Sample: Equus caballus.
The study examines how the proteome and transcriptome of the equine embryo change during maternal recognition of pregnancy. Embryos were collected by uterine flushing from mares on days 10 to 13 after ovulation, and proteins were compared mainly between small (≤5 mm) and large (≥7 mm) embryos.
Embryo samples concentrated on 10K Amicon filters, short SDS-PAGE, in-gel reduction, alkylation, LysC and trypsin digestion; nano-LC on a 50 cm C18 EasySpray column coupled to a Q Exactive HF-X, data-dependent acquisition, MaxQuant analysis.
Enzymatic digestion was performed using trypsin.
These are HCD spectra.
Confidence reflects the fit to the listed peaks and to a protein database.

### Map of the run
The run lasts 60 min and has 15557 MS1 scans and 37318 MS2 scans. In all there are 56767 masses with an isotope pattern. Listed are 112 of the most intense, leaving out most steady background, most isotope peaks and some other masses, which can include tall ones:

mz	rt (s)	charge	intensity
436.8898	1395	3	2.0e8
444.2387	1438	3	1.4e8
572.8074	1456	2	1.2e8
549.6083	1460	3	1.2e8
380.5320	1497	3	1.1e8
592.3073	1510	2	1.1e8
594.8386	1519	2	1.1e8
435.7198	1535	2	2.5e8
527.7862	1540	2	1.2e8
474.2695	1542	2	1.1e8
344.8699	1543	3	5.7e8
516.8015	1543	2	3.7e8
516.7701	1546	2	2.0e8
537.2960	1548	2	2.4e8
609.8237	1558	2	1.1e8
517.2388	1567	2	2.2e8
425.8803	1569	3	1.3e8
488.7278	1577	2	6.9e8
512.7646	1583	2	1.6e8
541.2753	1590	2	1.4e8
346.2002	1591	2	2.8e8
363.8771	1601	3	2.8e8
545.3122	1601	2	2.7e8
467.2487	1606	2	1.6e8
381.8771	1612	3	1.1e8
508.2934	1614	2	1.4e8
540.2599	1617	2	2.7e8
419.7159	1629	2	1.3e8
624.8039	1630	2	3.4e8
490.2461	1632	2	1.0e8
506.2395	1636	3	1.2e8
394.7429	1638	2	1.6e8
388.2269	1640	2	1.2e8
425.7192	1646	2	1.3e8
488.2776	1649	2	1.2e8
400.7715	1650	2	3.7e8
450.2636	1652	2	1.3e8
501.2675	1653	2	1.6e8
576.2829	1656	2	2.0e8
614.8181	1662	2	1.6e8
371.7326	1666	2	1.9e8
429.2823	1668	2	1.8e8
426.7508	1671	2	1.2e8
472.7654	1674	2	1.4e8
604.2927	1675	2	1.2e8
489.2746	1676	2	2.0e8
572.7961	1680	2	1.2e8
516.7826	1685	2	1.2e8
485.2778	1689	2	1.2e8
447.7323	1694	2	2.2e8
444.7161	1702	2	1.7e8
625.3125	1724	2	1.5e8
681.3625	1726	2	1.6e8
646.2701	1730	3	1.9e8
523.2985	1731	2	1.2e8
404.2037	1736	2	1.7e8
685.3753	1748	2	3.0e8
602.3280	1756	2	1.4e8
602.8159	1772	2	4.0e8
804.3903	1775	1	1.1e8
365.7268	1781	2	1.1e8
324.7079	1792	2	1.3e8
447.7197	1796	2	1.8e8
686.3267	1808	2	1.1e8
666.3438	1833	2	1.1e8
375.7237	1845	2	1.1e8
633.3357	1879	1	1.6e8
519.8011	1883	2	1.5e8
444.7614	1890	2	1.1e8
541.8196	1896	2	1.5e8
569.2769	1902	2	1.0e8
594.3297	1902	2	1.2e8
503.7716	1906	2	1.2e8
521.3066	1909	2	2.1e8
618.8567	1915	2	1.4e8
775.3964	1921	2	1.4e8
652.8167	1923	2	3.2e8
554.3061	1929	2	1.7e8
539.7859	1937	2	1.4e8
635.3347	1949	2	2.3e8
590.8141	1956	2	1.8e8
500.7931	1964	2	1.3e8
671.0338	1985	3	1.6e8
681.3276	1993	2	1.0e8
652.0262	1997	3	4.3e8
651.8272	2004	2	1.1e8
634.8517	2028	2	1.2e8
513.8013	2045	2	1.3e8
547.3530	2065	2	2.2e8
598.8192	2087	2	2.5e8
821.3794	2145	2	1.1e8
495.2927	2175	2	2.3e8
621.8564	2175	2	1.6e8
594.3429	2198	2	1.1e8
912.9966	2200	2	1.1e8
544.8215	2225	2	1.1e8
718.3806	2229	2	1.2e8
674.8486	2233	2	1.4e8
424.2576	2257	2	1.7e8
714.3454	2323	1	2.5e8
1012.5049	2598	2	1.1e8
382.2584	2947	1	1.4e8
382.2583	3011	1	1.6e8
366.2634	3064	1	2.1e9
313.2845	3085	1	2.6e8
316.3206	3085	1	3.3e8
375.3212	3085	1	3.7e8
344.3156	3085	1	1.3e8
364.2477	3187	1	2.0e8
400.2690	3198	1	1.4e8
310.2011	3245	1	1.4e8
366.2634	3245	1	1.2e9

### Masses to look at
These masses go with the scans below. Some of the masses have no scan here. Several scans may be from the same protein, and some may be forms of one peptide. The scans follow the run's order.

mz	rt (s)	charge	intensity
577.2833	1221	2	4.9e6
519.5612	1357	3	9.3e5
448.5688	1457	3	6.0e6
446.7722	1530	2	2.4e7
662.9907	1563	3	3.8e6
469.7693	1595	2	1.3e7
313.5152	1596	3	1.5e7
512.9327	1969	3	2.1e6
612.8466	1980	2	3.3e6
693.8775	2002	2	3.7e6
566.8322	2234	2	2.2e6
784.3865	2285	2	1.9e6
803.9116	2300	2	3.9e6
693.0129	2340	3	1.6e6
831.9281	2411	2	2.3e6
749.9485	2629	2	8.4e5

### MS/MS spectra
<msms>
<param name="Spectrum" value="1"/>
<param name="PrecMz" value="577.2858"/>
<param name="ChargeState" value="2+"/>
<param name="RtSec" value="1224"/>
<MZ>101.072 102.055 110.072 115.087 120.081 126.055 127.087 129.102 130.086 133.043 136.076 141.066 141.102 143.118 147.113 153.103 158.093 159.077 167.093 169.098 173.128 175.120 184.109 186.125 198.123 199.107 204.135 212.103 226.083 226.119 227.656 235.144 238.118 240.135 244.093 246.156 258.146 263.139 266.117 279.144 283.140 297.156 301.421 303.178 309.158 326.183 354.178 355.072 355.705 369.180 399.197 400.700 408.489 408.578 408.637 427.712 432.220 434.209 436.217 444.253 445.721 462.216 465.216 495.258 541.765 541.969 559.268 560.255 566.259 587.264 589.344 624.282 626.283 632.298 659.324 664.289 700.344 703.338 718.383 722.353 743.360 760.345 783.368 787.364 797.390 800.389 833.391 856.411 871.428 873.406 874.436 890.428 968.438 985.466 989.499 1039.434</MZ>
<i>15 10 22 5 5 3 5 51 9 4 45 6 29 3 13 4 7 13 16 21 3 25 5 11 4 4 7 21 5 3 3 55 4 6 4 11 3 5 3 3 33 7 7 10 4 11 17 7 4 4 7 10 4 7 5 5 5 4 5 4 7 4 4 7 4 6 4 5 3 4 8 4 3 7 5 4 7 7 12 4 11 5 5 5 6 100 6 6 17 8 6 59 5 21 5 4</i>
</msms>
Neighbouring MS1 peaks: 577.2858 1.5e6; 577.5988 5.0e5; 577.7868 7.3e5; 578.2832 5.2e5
Fragment matches: y(1) +R 175.120, y(2) +A 246.156, y(3) +E(cam) 432.220, y(5) +AE 632.298, y(6) +A 703.338, y(7) +P 800.389, y(7) 2+ 400.700, y(8) +A 871.428, y(8) 2+ 436.217, y(9) +N 985.466, y(10) 2+ +P 541.765, b(2) +AP 169.098, b(3) +N 283.140, b(4) +A 354.178, b(8) 722.353, y(1)-NH3 158.093, y(7)-NH3 783.368, y(9)-NH3 968.438, b(3)-NH3 266.117, b(5)-NH3 434.209, a(2) 141.102, a(4) 326.183, int. APA 240.135, int. PAAE 369.180, int. PAAEE(cam)A 626.283, E immonium 102.055
Best match: APNAPAAEE(cam)AR [70%]
From: Adenylate kinase 2, mitochondrial (AK2, F6XJN4), if the peptide is right

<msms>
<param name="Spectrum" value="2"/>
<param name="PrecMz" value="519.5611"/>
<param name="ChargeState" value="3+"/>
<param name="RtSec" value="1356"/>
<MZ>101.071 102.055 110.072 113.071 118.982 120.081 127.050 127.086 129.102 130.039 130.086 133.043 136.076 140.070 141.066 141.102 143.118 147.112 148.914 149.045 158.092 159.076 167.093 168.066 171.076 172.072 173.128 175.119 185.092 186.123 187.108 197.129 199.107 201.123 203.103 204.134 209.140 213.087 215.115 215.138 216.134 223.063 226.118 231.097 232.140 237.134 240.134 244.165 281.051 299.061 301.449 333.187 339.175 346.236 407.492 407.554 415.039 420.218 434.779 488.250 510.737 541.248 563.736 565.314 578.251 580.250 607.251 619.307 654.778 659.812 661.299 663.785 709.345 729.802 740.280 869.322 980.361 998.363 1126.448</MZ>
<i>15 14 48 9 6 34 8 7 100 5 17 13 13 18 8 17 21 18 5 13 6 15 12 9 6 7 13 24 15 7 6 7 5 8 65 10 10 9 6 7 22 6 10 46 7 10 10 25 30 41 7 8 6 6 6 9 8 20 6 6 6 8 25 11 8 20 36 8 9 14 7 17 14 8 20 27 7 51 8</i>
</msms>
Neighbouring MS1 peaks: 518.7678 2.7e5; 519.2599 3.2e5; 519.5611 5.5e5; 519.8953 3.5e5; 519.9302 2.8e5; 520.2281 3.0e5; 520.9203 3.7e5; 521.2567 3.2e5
Fragment matches: y(1) +R 175.119, y(2) +G 232.140, y(3) +T 333.187, y(4) +S 420.218, y(5) +C(cam) 580.250, y(6) +C(cam) 740.280, y(7) +E 869.322, y(8) +E 998.363, y(9) 2+ +K 563.736, y(10) 2+ +S 607.251, y(11) 2+ +L 663.785, b(2) +TE 231.097, y(1)-NH3 158.092, y(2)-NH3 215.115, y(8)-H2O 980.361, b(2)-H2O 213.087, a(2) 203.103, E immonium 102.055, C(cam) immonium 133.043
Best match: TELSKEEC(cam)C(cam)STGR [99%]
From: Follistatin (FST, O62650)

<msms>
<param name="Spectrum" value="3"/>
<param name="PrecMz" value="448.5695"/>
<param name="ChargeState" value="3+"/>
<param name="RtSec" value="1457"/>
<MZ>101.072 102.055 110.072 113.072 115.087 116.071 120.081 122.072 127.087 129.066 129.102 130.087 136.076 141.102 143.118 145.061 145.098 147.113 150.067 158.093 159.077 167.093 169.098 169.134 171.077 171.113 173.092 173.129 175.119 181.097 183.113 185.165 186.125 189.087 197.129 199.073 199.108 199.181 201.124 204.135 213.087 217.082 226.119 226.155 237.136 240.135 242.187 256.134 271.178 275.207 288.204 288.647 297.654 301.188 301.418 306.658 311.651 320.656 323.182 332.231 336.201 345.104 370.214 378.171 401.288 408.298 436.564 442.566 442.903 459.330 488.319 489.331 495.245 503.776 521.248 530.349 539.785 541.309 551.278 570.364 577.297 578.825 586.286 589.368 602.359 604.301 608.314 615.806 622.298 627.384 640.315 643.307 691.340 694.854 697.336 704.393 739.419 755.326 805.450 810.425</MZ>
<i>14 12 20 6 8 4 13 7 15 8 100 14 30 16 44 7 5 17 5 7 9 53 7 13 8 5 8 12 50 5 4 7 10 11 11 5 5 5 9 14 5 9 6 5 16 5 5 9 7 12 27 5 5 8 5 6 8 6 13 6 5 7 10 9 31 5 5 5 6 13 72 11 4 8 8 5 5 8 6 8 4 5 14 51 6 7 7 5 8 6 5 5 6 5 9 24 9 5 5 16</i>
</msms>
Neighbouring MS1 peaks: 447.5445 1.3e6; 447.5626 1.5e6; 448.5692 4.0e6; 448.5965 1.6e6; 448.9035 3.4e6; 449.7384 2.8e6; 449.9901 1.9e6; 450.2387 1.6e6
Fragment matches: y(1) +R 175.119, y(2) +I 288.204, y(3) +L 401.288, y(4) +S 488.319, y(5) +T 589.368, y(6) +D 704.393, y(7) +T 805.450, b(2) +H(cam)K 323.182, b(5) +SET 640.315, b(5) 2+ 320.656, b(6) +D 755.326, b(6) 2+ 378.171, y(1)-NH3 158.093, y(2)-NH3 271.178, b(4)-H2O 521.248, b(5)-H2O 622.298, b(5)-H2O 2+ 311.651, a(1) 167.093, prec-H2O 3+ 442.566, E immonium 102.055, H immonium 110.072, prec-H2O 3+ iso1 442.903
Best match: H(cam)KSETDTSLIR [30%] / (cam)-HKSETDTSLIR [30%] / HK(cam)SETDTSLIR [10%]
These differ only in where the modification sits.
From: Chaperonin containing TCP1 subunit 6A (CCT6A, A0A5F5Q136), if the peptide is right

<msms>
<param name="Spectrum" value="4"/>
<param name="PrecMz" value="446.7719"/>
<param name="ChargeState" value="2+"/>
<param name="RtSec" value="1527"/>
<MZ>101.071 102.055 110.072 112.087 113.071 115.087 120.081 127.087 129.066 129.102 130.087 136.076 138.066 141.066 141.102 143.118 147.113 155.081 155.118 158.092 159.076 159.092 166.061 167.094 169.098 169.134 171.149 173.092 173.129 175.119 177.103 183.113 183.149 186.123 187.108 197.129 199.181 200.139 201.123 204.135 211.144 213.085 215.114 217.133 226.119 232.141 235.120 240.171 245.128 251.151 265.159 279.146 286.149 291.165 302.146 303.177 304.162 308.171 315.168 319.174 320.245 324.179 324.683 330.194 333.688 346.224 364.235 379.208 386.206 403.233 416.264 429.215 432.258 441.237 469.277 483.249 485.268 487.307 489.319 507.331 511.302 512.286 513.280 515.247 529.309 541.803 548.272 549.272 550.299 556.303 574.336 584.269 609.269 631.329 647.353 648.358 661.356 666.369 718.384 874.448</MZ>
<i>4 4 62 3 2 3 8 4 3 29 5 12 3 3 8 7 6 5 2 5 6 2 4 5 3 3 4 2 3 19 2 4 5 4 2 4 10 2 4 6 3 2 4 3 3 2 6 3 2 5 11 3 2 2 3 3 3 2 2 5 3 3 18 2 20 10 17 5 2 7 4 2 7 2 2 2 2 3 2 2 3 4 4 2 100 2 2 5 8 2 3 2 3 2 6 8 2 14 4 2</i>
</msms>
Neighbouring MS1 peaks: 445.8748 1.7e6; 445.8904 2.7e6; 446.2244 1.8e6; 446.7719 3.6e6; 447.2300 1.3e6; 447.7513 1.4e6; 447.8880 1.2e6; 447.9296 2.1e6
Fragment matches: y(1) +R 175.119, y(2) +G 232.141, y(3) +S 319.174, y(4) +L 432.258, y(5) +P 529.309, y(5) 2+ 265.159, y(6) +H 666.369, y(6) 2+ 333.688, b(3) +LIH 364.235, y(1)-NH3 158.092, y(2)-NH3 215.114, y(3)-NH3 302.146, y(5)-H2O 511.302, y(5)-NH3 512.286, y(6)-H2O 648.358, y(6)-H2O 2+ 324.683, b(3)-H2O 346.224, a(2) 199.181, int. LS-CO 173.129, int. LS-H2O 183.113, int. PL-CO 183.149, int. LS 201.123, int. PL 211.144, int. HP 235.120, int. IH 251.151, H immonium 110.072, R-NH3 immonium 112.087
Best match: LIHPLSGR [99%]
From: Adenylate kinase 2, mitochondrial (AK2, F6XJN4)

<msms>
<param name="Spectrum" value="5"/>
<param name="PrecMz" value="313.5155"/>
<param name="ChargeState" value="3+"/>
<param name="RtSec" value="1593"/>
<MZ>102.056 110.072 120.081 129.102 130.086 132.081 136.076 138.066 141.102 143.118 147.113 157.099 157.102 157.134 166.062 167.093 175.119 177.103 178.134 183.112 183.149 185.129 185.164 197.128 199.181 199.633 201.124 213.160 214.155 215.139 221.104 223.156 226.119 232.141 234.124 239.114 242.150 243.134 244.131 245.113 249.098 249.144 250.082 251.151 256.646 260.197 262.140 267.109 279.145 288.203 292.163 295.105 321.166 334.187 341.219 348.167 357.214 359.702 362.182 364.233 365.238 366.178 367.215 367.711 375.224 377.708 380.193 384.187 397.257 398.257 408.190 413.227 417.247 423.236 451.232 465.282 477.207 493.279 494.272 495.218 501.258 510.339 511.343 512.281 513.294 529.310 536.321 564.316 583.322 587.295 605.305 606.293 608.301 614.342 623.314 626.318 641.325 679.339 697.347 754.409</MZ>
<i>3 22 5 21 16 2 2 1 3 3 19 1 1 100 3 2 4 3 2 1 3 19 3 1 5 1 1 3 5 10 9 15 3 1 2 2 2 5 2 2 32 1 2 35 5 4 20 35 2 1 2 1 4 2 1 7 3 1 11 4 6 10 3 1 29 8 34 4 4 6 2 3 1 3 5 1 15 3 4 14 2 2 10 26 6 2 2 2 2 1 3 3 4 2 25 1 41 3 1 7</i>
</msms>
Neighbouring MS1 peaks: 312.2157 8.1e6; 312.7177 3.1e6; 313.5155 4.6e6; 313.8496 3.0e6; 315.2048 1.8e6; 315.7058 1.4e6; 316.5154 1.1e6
Fragment matches: y(1) +K 147.113, y(2) +D 262.140, y(3) +L 375.224, y(4) +H 512.281, y(4) 2+ 256.646, y(5) +E 641.325, y(5) 2+ 321.166, y(6) +I 754.409, y(6) 2+ 377.708, y(7) 2+ +A 413.227, b(2) +IA 185.129, b(5) +IEH 564.316, y(1)-H2O 129.102, y(1)-NH3 130.086, y(2)-H2O 244.131, y(2)-NH3 245.113, y(3)-H2O 357.214, y(4)-H2O 494.272, y(5)-H2O 623.314, a(2) 157.134, a(5) 536.321, int. IE-CO 215.139, int. HL-CO 223.156, int. EH-CO 239.114, int. IE 243.134, int. EH-H2O 249.098, int. HL 251.151, int. EH 267.109, int. IEH-H2O 362.182, int. HLD 366.178, int. IEH 380.193, int. AIEH 451.232, int. IEHL 493.279, int. EHLD 495.218, E immonium 102.056, H immonium 110.072
Best match: IAIEHLDK [99%]
From: T-complex protein 1 subunit epsilon (CCT5, F6UH83)

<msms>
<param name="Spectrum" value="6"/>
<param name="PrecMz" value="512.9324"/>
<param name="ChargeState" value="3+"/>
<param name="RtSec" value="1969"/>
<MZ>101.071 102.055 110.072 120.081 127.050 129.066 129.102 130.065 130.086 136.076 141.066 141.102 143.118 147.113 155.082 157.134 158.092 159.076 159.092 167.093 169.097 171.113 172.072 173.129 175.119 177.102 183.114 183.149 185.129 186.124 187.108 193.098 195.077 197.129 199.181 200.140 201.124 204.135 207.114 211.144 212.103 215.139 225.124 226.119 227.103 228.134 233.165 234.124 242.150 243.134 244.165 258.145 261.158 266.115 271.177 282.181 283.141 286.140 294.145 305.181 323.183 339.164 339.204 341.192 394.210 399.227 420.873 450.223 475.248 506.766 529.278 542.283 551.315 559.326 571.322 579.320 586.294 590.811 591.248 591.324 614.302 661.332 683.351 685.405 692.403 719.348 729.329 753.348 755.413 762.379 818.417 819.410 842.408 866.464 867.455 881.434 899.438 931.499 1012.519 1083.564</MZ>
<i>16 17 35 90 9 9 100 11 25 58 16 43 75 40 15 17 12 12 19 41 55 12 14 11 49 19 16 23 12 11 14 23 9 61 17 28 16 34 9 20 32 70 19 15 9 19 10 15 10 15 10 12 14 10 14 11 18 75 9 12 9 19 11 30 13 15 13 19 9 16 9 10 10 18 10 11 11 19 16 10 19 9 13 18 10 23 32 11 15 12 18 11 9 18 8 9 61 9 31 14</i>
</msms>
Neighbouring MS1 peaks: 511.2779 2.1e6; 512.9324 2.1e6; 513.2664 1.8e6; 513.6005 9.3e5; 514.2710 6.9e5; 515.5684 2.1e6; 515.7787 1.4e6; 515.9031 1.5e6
Fragment matches: y(1) +K 147.113, y(2) +H(cam) 341.192, y(4) +C(cam)L 614.302, y(5) +D 729.329, y(6) +I 842.408, y(7) +G 899.438, y(7) 2+ 450.223, y(8) +L 1012.519, y(8) 2+ 506.766, y(9) +A 1083.564, y(9) 2+ 542.283, y(10) 2+ +P 590.811, y(10) 3+ 394.210, b(2) +EL 243.134, y(1)-H2O 129.102, y(1)-NH3 130.086, y(2)-H2O 323.183, y(7)-H2O 881.434, b(2)-H2O 225.124, b(3)-H2O 339.164, a(1) 102.055, a(2) 215.139, int. ALG 242.150, int. PAL 282.181, int. NPA 283.141, int. GID 286.140, int. PALG 339.204, H immonium 110.072
Best match: ELNPALGIDC(cam)LH(cam)K [75%]
From: T-complex protein 1 subunit epsilon (CCT5, F6UH83), if the peptide is right

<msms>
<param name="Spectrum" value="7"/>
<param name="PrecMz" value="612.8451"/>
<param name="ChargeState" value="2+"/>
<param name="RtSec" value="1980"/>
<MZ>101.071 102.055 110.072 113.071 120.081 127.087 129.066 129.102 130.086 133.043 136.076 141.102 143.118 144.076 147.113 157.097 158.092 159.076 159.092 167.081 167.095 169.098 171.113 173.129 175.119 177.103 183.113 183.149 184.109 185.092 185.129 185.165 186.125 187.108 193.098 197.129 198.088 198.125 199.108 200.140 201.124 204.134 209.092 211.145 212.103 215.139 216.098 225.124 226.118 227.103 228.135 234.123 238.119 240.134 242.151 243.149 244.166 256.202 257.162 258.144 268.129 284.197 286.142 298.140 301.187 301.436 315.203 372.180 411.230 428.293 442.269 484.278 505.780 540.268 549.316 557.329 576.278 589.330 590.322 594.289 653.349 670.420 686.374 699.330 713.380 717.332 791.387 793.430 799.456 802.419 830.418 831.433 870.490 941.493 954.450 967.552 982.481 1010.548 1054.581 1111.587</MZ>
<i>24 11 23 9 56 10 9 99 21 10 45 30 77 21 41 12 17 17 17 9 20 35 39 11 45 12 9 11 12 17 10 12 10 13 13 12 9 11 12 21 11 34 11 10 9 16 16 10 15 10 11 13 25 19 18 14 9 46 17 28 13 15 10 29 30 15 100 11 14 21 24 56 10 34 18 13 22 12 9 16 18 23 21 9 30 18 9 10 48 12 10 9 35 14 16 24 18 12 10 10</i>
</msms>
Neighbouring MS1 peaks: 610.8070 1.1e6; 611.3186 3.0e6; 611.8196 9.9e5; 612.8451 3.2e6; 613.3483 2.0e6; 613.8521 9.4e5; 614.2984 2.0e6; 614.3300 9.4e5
Fragment matches: y(1) +K 147.113, y(3) +PA 315.203, y(4) +I 428.293, y(5) +E 557.329, y(6) +I 670.420, y(7) +E 799.456, y(8) +A 870.490, y(9) +P 967.552, y(9) 2+ 484.278, y(10) +S 1054.581, y(11) +G 1111.587, b(2) +LG 171.113, b(3) +S 258.144, y(1)-H2O 129.102, y(1)-NH3 130.086, y(2)-H2O 200.140, y(2)-NH3 201.124, b(3)-H2O 240.134, a(2) 143.118, int. PAE 298.140, int. EIE 372.180, int. PAEIE 540.268, int. PAEIEI 653.349, E immonium 102.055
Best match: LGSPAEIEIPAK [99%]
From: MICOS complex subunit (APOOL, F6Y0U3)

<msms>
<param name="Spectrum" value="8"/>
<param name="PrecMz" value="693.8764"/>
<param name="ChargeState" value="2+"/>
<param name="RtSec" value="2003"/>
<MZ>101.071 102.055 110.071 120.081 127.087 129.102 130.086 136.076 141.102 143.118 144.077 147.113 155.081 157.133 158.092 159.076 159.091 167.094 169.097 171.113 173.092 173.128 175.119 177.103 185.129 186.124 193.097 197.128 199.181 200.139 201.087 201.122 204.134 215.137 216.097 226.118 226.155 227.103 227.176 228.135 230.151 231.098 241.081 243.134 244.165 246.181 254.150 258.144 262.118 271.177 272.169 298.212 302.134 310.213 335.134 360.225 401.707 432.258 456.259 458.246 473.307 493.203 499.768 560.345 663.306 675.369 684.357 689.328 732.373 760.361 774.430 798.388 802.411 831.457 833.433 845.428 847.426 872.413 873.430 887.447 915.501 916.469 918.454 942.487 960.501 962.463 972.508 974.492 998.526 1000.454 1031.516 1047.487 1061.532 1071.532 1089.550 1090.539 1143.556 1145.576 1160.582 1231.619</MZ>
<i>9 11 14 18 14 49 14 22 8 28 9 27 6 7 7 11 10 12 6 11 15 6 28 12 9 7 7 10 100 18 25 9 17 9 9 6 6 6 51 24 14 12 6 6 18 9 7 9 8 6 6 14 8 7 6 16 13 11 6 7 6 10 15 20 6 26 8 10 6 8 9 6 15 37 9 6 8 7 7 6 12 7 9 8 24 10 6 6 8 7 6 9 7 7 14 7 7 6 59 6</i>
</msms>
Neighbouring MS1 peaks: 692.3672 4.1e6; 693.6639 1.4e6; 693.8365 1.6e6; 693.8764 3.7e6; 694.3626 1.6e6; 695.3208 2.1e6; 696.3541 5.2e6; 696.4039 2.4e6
Fragment matches: y(1) +K 147.113, y(2) +V 246.181, y(3) +N 360.225, y(4) +L 473.307, y(5) +S 560.345, y(6) +D 675.369, y(7) +V 774.430, y(8) +G 831.457, y(9) +E 960.501, y(10) +E 1089.550, y(11) +A 1160.582, b(2) +LI 227.176, b(3) +A 298.212, y(1)-H2O 129.102, y(1)-NH3 130.086, y(9)-H2O 942.487, y(10)-H2O 1071.532, y(11)-NH3 1143.556, a(2) 199.181, int. VDS 302.134, E immonium 102.055
Best match: LIAEEGVDSLNVK [99%]
From: Mitochondrial proton/calcium exchanger protein (LETM1, A0A9L0RB93)

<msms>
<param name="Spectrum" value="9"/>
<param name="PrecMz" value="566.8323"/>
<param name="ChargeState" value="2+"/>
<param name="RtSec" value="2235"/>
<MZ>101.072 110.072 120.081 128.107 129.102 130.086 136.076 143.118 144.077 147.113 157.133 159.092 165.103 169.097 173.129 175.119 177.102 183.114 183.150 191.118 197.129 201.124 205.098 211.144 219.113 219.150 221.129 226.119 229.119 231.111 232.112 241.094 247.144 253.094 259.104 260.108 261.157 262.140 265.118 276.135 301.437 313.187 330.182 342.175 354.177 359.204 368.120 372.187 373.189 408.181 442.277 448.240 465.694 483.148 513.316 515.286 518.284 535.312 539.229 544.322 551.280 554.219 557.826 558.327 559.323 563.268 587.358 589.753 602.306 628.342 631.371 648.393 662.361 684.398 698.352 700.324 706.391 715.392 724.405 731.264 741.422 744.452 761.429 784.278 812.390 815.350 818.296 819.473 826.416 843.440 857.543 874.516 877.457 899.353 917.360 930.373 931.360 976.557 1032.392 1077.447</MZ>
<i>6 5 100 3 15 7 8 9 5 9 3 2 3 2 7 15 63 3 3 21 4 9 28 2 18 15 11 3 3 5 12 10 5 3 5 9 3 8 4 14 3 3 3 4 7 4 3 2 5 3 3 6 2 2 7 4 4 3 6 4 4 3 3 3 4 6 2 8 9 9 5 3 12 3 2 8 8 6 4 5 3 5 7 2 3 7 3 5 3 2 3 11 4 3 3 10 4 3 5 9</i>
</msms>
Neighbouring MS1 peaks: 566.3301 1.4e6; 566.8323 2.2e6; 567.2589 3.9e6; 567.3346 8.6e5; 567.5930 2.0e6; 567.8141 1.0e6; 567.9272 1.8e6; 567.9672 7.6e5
Fragment matches: y(1) +R 175.119, y(3) +SP 359.204, y(5) +SI 559.323, y(6) +F 706.391, y(7) +L 819.473, b(3) +IAQ 313.187, y(3)-NH3 342.175, a(2) 157.133, Q immonium 101.072, F immonium 120.081
Best match: IAQLFSISPR as its M+1 isotope [45%]
From: Transcription factor CP2 (TFCP2, A0A9L0ST73), if the peptide is right

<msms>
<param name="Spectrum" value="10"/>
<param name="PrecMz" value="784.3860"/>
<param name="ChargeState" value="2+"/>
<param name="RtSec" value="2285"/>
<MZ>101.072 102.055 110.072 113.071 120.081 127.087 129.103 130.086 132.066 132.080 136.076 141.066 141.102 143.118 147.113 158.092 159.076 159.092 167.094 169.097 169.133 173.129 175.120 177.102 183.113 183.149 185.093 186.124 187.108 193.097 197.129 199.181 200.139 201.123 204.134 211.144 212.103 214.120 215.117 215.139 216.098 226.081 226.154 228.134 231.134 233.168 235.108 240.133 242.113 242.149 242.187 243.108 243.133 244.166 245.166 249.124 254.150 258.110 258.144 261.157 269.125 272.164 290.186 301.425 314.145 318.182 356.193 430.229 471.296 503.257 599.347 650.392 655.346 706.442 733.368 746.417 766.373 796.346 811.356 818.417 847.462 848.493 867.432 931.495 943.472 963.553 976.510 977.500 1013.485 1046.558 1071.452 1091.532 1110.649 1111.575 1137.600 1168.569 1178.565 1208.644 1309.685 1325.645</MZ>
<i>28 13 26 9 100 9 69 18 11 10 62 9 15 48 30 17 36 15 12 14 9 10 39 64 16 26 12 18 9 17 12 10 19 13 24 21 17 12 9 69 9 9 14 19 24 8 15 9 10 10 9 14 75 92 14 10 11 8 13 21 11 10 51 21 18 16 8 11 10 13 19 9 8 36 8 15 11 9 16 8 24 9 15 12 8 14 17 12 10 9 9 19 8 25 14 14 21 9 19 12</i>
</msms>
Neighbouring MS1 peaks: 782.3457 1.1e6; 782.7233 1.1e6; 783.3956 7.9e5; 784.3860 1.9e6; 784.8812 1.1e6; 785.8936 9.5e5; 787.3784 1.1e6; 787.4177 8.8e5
Fragment matches: y(1) +K 147.113, y(2) +P 244.166, y(4) +NI 471.296, y(6) +GA 599.347, y(7) +F 746.417, y(8) +T 847.462, y(9) +E 976.510, y(10) +D 1091.532, y(11) +S 1178.565, y(12) +F 1325.645, b(2) +LE 243.133, y(1)-H2O 129.103, y(1)-NH3 130.086, y(2)-H2O 226.154, a(2) 215.139, int. GAN 243.108, int. GANI 356.193, E immonium 102.055, F immonium 120.081
Best match: LEFSDETFGANIPK [99%]
From: Elongation factor G, mitochondrial-like protein (K9KE90)

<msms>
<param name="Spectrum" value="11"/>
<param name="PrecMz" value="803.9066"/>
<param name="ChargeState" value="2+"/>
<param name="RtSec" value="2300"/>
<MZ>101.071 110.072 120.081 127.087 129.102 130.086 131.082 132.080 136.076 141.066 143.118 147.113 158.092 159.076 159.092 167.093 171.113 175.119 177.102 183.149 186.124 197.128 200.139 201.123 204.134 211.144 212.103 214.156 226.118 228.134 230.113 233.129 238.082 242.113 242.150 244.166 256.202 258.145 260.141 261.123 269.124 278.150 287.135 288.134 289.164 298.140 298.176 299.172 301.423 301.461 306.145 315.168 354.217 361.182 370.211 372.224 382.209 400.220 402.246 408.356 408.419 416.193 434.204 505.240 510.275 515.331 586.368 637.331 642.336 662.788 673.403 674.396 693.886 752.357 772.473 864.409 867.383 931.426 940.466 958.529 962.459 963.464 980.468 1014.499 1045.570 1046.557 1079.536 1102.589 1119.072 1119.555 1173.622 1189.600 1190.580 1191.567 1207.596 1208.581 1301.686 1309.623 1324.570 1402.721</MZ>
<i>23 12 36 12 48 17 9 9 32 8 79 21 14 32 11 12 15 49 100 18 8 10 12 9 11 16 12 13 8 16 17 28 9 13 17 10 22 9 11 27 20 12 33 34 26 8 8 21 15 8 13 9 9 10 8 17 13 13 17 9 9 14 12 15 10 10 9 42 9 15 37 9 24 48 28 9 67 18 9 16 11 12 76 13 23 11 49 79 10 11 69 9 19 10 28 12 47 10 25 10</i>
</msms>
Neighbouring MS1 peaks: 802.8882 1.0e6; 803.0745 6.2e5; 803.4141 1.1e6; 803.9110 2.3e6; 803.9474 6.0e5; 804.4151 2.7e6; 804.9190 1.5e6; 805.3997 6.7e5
Fragment matches: y(1) +R 175.119, y(3) +AD 361.182, y(5) +YL 637.331, y(6) +D 752.357, y(7) +N(deam) 867.383, y(8) +L 980.468, y(9) +V 1079.536, y(10) +Q 1207.596, b(2) +SA 159.076, b(3) +A 230.113, b(4) +G 287.135, b(5) +L 400.220, y(1)-NH3 158.092, y(8)-H2O 962.459, b(2)-H2O 141.066, b(3)-H2O 212.103, b(4)-H2O 269.124, b(5)-H2O 382.209, a(2) 131.082, a(5) 372.224, int. AGL 242.150, int. GLQ 299.172, int. AGLQ 370.211, Q immonium 101.071, Y immonium 136.076, y(8)-H2O iso1 963.464
Best match: SAAGLQVLN(deam)DYLADR [99%]
From: Eukaryotic translation elongation factor 1 beta 2 (EEF1B2, A0A9L0SWR3)

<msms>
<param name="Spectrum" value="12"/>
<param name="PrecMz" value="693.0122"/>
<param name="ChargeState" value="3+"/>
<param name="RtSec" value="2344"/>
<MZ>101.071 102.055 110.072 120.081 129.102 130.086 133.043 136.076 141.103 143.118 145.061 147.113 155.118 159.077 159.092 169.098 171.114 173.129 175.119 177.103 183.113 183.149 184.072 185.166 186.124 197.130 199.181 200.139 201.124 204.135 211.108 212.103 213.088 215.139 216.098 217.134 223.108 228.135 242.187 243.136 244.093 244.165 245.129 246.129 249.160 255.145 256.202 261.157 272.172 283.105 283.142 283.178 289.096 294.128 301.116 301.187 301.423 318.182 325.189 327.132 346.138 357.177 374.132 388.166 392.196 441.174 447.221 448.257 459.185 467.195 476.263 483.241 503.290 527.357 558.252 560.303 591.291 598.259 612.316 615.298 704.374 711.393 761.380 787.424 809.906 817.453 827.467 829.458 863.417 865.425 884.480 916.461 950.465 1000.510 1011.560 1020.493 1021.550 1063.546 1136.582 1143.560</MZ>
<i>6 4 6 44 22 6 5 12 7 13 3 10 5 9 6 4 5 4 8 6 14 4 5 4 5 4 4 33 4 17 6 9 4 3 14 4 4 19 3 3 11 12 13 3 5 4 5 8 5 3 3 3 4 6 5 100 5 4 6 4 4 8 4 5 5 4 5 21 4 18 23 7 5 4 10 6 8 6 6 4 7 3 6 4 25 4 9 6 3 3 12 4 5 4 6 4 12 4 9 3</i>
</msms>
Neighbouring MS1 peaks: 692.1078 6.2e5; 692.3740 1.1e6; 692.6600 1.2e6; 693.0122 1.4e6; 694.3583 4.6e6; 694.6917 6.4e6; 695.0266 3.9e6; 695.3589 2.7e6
Fragment matches: y(1) +R 175.119, y(2) +P 272.172, y(4) +GF 476.263, y(5) +D 591.291, y(6) +L 704.374, y(7) +L 817.453, y(9) +GF 1021.550, y(10) +N(deam) 1136.582, y(13) 2+ +PC(cam)K 761.380, y(14) 2+ +P 809.906, b(2) +NL 228.135, b(3) +E 357.177, y(2)-NH3 255.145, b(2)-NH3 211.108, a(2) 200.139, int. GFL 318.182, int. PPC(cam)K 483.241, E immonium 102.055, F immonium 120.081, C(cam) immonium 133.043
Best match: NLETPPC(cam)KN(deam)GFLLDGFPR as its M+1 isotope [90%]
From: Adenylate kinase 2, mitochondrial (AK2, F6XJN4)

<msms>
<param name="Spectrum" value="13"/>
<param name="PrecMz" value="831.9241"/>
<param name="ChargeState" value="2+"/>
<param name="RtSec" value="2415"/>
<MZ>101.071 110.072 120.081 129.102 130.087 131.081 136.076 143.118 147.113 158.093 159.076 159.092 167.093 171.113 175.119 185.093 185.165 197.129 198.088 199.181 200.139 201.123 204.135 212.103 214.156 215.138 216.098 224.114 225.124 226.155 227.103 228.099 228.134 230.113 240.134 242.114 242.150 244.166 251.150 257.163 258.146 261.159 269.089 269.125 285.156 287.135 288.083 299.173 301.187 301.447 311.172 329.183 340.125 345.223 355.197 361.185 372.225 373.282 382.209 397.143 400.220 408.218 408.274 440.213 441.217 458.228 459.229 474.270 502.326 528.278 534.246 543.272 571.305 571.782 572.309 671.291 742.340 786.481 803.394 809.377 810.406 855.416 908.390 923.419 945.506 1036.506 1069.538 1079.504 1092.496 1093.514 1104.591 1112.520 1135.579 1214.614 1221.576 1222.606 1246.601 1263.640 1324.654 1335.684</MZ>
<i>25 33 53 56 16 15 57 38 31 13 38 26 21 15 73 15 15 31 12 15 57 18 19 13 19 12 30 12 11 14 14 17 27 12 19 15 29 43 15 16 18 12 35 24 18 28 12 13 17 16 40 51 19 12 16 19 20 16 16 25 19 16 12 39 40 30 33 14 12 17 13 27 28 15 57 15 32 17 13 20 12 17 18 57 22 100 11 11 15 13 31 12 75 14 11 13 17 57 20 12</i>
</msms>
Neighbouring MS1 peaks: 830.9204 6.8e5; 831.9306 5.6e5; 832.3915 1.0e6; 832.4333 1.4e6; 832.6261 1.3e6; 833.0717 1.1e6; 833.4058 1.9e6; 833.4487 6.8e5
Against scan 11, this peptide measures about 56.03 Da heavier. Shared peaks include that scan's b(2), b(3), b(4), b(5), y(1) and y(3). Shifted by that mass: that scan's y(7) to 923.419, y(8) to 1036.506, y(9) to 1135.579, y(10) to 1263.640.
Fragment matches: y(1) +R 175.119, y(3) +AD 361.185, y(4) +L 474.270, y(6) +D(cam)Y 809.377, y(7) +N 923.419, y(8) +L 1036.506, y(9) +V 1135.579, y(10) +Q 1263.640, b(2) +SA 159.076, b(3) +A 230.113, b(4) +G 287.135, b(5) +L 400.220, b(6) +Q 528.278, y(1)-NH3 158.093, y(10)-NH3 1246.601, b(3)-H2O 212.103, b(4)-H2O 269.125, b(5)-H2O 382.209, a(2) 131.081, a(5) 372.225, int. AGL 242.150, int. GLQ 299.173, Q immonium 101.071, Y immonium 136.076
Best match: SAAGLQVLND(cam)YLADR [70%]
From: Eukaryotic translation elongation factor 1 beta 2 (EEF1B2, A0A9L0SWR3), if the peptide is right

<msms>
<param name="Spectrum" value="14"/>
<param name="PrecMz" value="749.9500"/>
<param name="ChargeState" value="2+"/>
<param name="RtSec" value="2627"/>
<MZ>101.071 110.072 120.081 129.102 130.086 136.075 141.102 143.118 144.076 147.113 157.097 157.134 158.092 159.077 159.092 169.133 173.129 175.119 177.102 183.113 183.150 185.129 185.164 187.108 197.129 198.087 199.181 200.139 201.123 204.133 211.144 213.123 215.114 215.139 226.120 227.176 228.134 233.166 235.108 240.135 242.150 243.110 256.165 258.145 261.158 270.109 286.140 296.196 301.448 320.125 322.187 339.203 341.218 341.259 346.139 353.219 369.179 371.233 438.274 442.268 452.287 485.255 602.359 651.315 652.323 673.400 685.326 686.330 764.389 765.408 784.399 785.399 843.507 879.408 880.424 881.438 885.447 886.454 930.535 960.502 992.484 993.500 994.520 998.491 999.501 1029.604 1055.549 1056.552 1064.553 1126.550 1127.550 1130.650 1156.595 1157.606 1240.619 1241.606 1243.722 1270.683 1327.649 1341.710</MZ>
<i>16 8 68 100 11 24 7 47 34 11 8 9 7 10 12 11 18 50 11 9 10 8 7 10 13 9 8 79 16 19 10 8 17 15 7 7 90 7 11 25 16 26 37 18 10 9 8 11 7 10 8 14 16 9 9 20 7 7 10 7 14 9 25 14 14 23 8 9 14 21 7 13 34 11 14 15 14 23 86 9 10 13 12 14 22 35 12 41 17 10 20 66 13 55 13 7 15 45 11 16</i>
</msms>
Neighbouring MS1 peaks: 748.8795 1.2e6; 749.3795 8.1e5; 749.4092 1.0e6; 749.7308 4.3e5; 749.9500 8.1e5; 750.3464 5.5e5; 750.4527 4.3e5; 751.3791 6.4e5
Fragment matches: y(1) +R 175.119, y(6) 602.359, y(7) +A 673.400, y(9) +GL 843.507, y(10) +S 930.535, y(11) +V 1029.604, y(12) +T 1130.650, b(2) +VG 157.097, b(3) +V 256.165, y(1)-NH3 158.092, b(5)-H2O 452.287, a(2) 129.102, int. SGL-H2O 240.135, int. GLA 242.150, int. SGL 258.145, int. AGLV 341.218
Best match: VGVITVSGLAGLVSAR [99%]
From: MICOS complex subunit (APOOL, F6Y0U3)

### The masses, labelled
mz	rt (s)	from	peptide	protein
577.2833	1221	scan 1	APNAPAAEE(cam)AR (uncertain)	AK2, if the peptide is right
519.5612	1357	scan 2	TELSKEEC(cam)C(cam)STGR	FST
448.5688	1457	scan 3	H(cam)KSETDTSLIR (only a guess)	CCT6A, if the peptide is right
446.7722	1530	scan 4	LIHPLSGR	AK2
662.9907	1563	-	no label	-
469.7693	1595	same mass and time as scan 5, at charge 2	IAIEHLDK	CCT5
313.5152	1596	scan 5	IAIEHLDK	CCT5
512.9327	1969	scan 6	ELNPALGIDC(cam)LH(cam)K (uncertain)	CCT5, if the peptide is right
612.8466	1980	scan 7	LGSPAEIEIPAK	APOOL
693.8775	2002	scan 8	LIAEEGVDSLNVK	LETM1
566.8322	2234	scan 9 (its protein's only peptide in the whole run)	IAQLFSISPR as its M+1 isotope (only a guess)	TFCP2, if the peptide is right (rests on one peptide)
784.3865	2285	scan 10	LEFSDETFGANIPK	Elongation factor G, mitochondrial-like protein (K9KE90)
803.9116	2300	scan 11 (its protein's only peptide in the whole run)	SAAGLQVLN(deam)DYLADR	EEF1B2 (rests on one peptide)
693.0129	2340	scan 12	NLETPPC(cam)KN(deam)GFLLDGFPR as its M+1 isotope	AK2
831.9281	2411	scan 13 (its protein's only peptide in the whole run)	SAAGLQVLND(cam)YLADR (uncertain)	EEF1B2, if the peptide is right (rests on one peptide)
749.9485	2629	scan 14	VGVITVSGLAGLVSAR	APOOL

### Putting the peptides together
- Scans 4 and 12: 2 peptides of Adenylate kinase 2, mitochondrial (AK2, F6XJN4). These scans cover residues 88-105 and 145-152 of its 273 residues. Scan 1 may belong here too.
- Scans 7 and 14: 2 peptides of MICOS complex subunit (APOOL, F6Y0U3). These scans cover residues 115-130 and 201-212 of its 268 residues.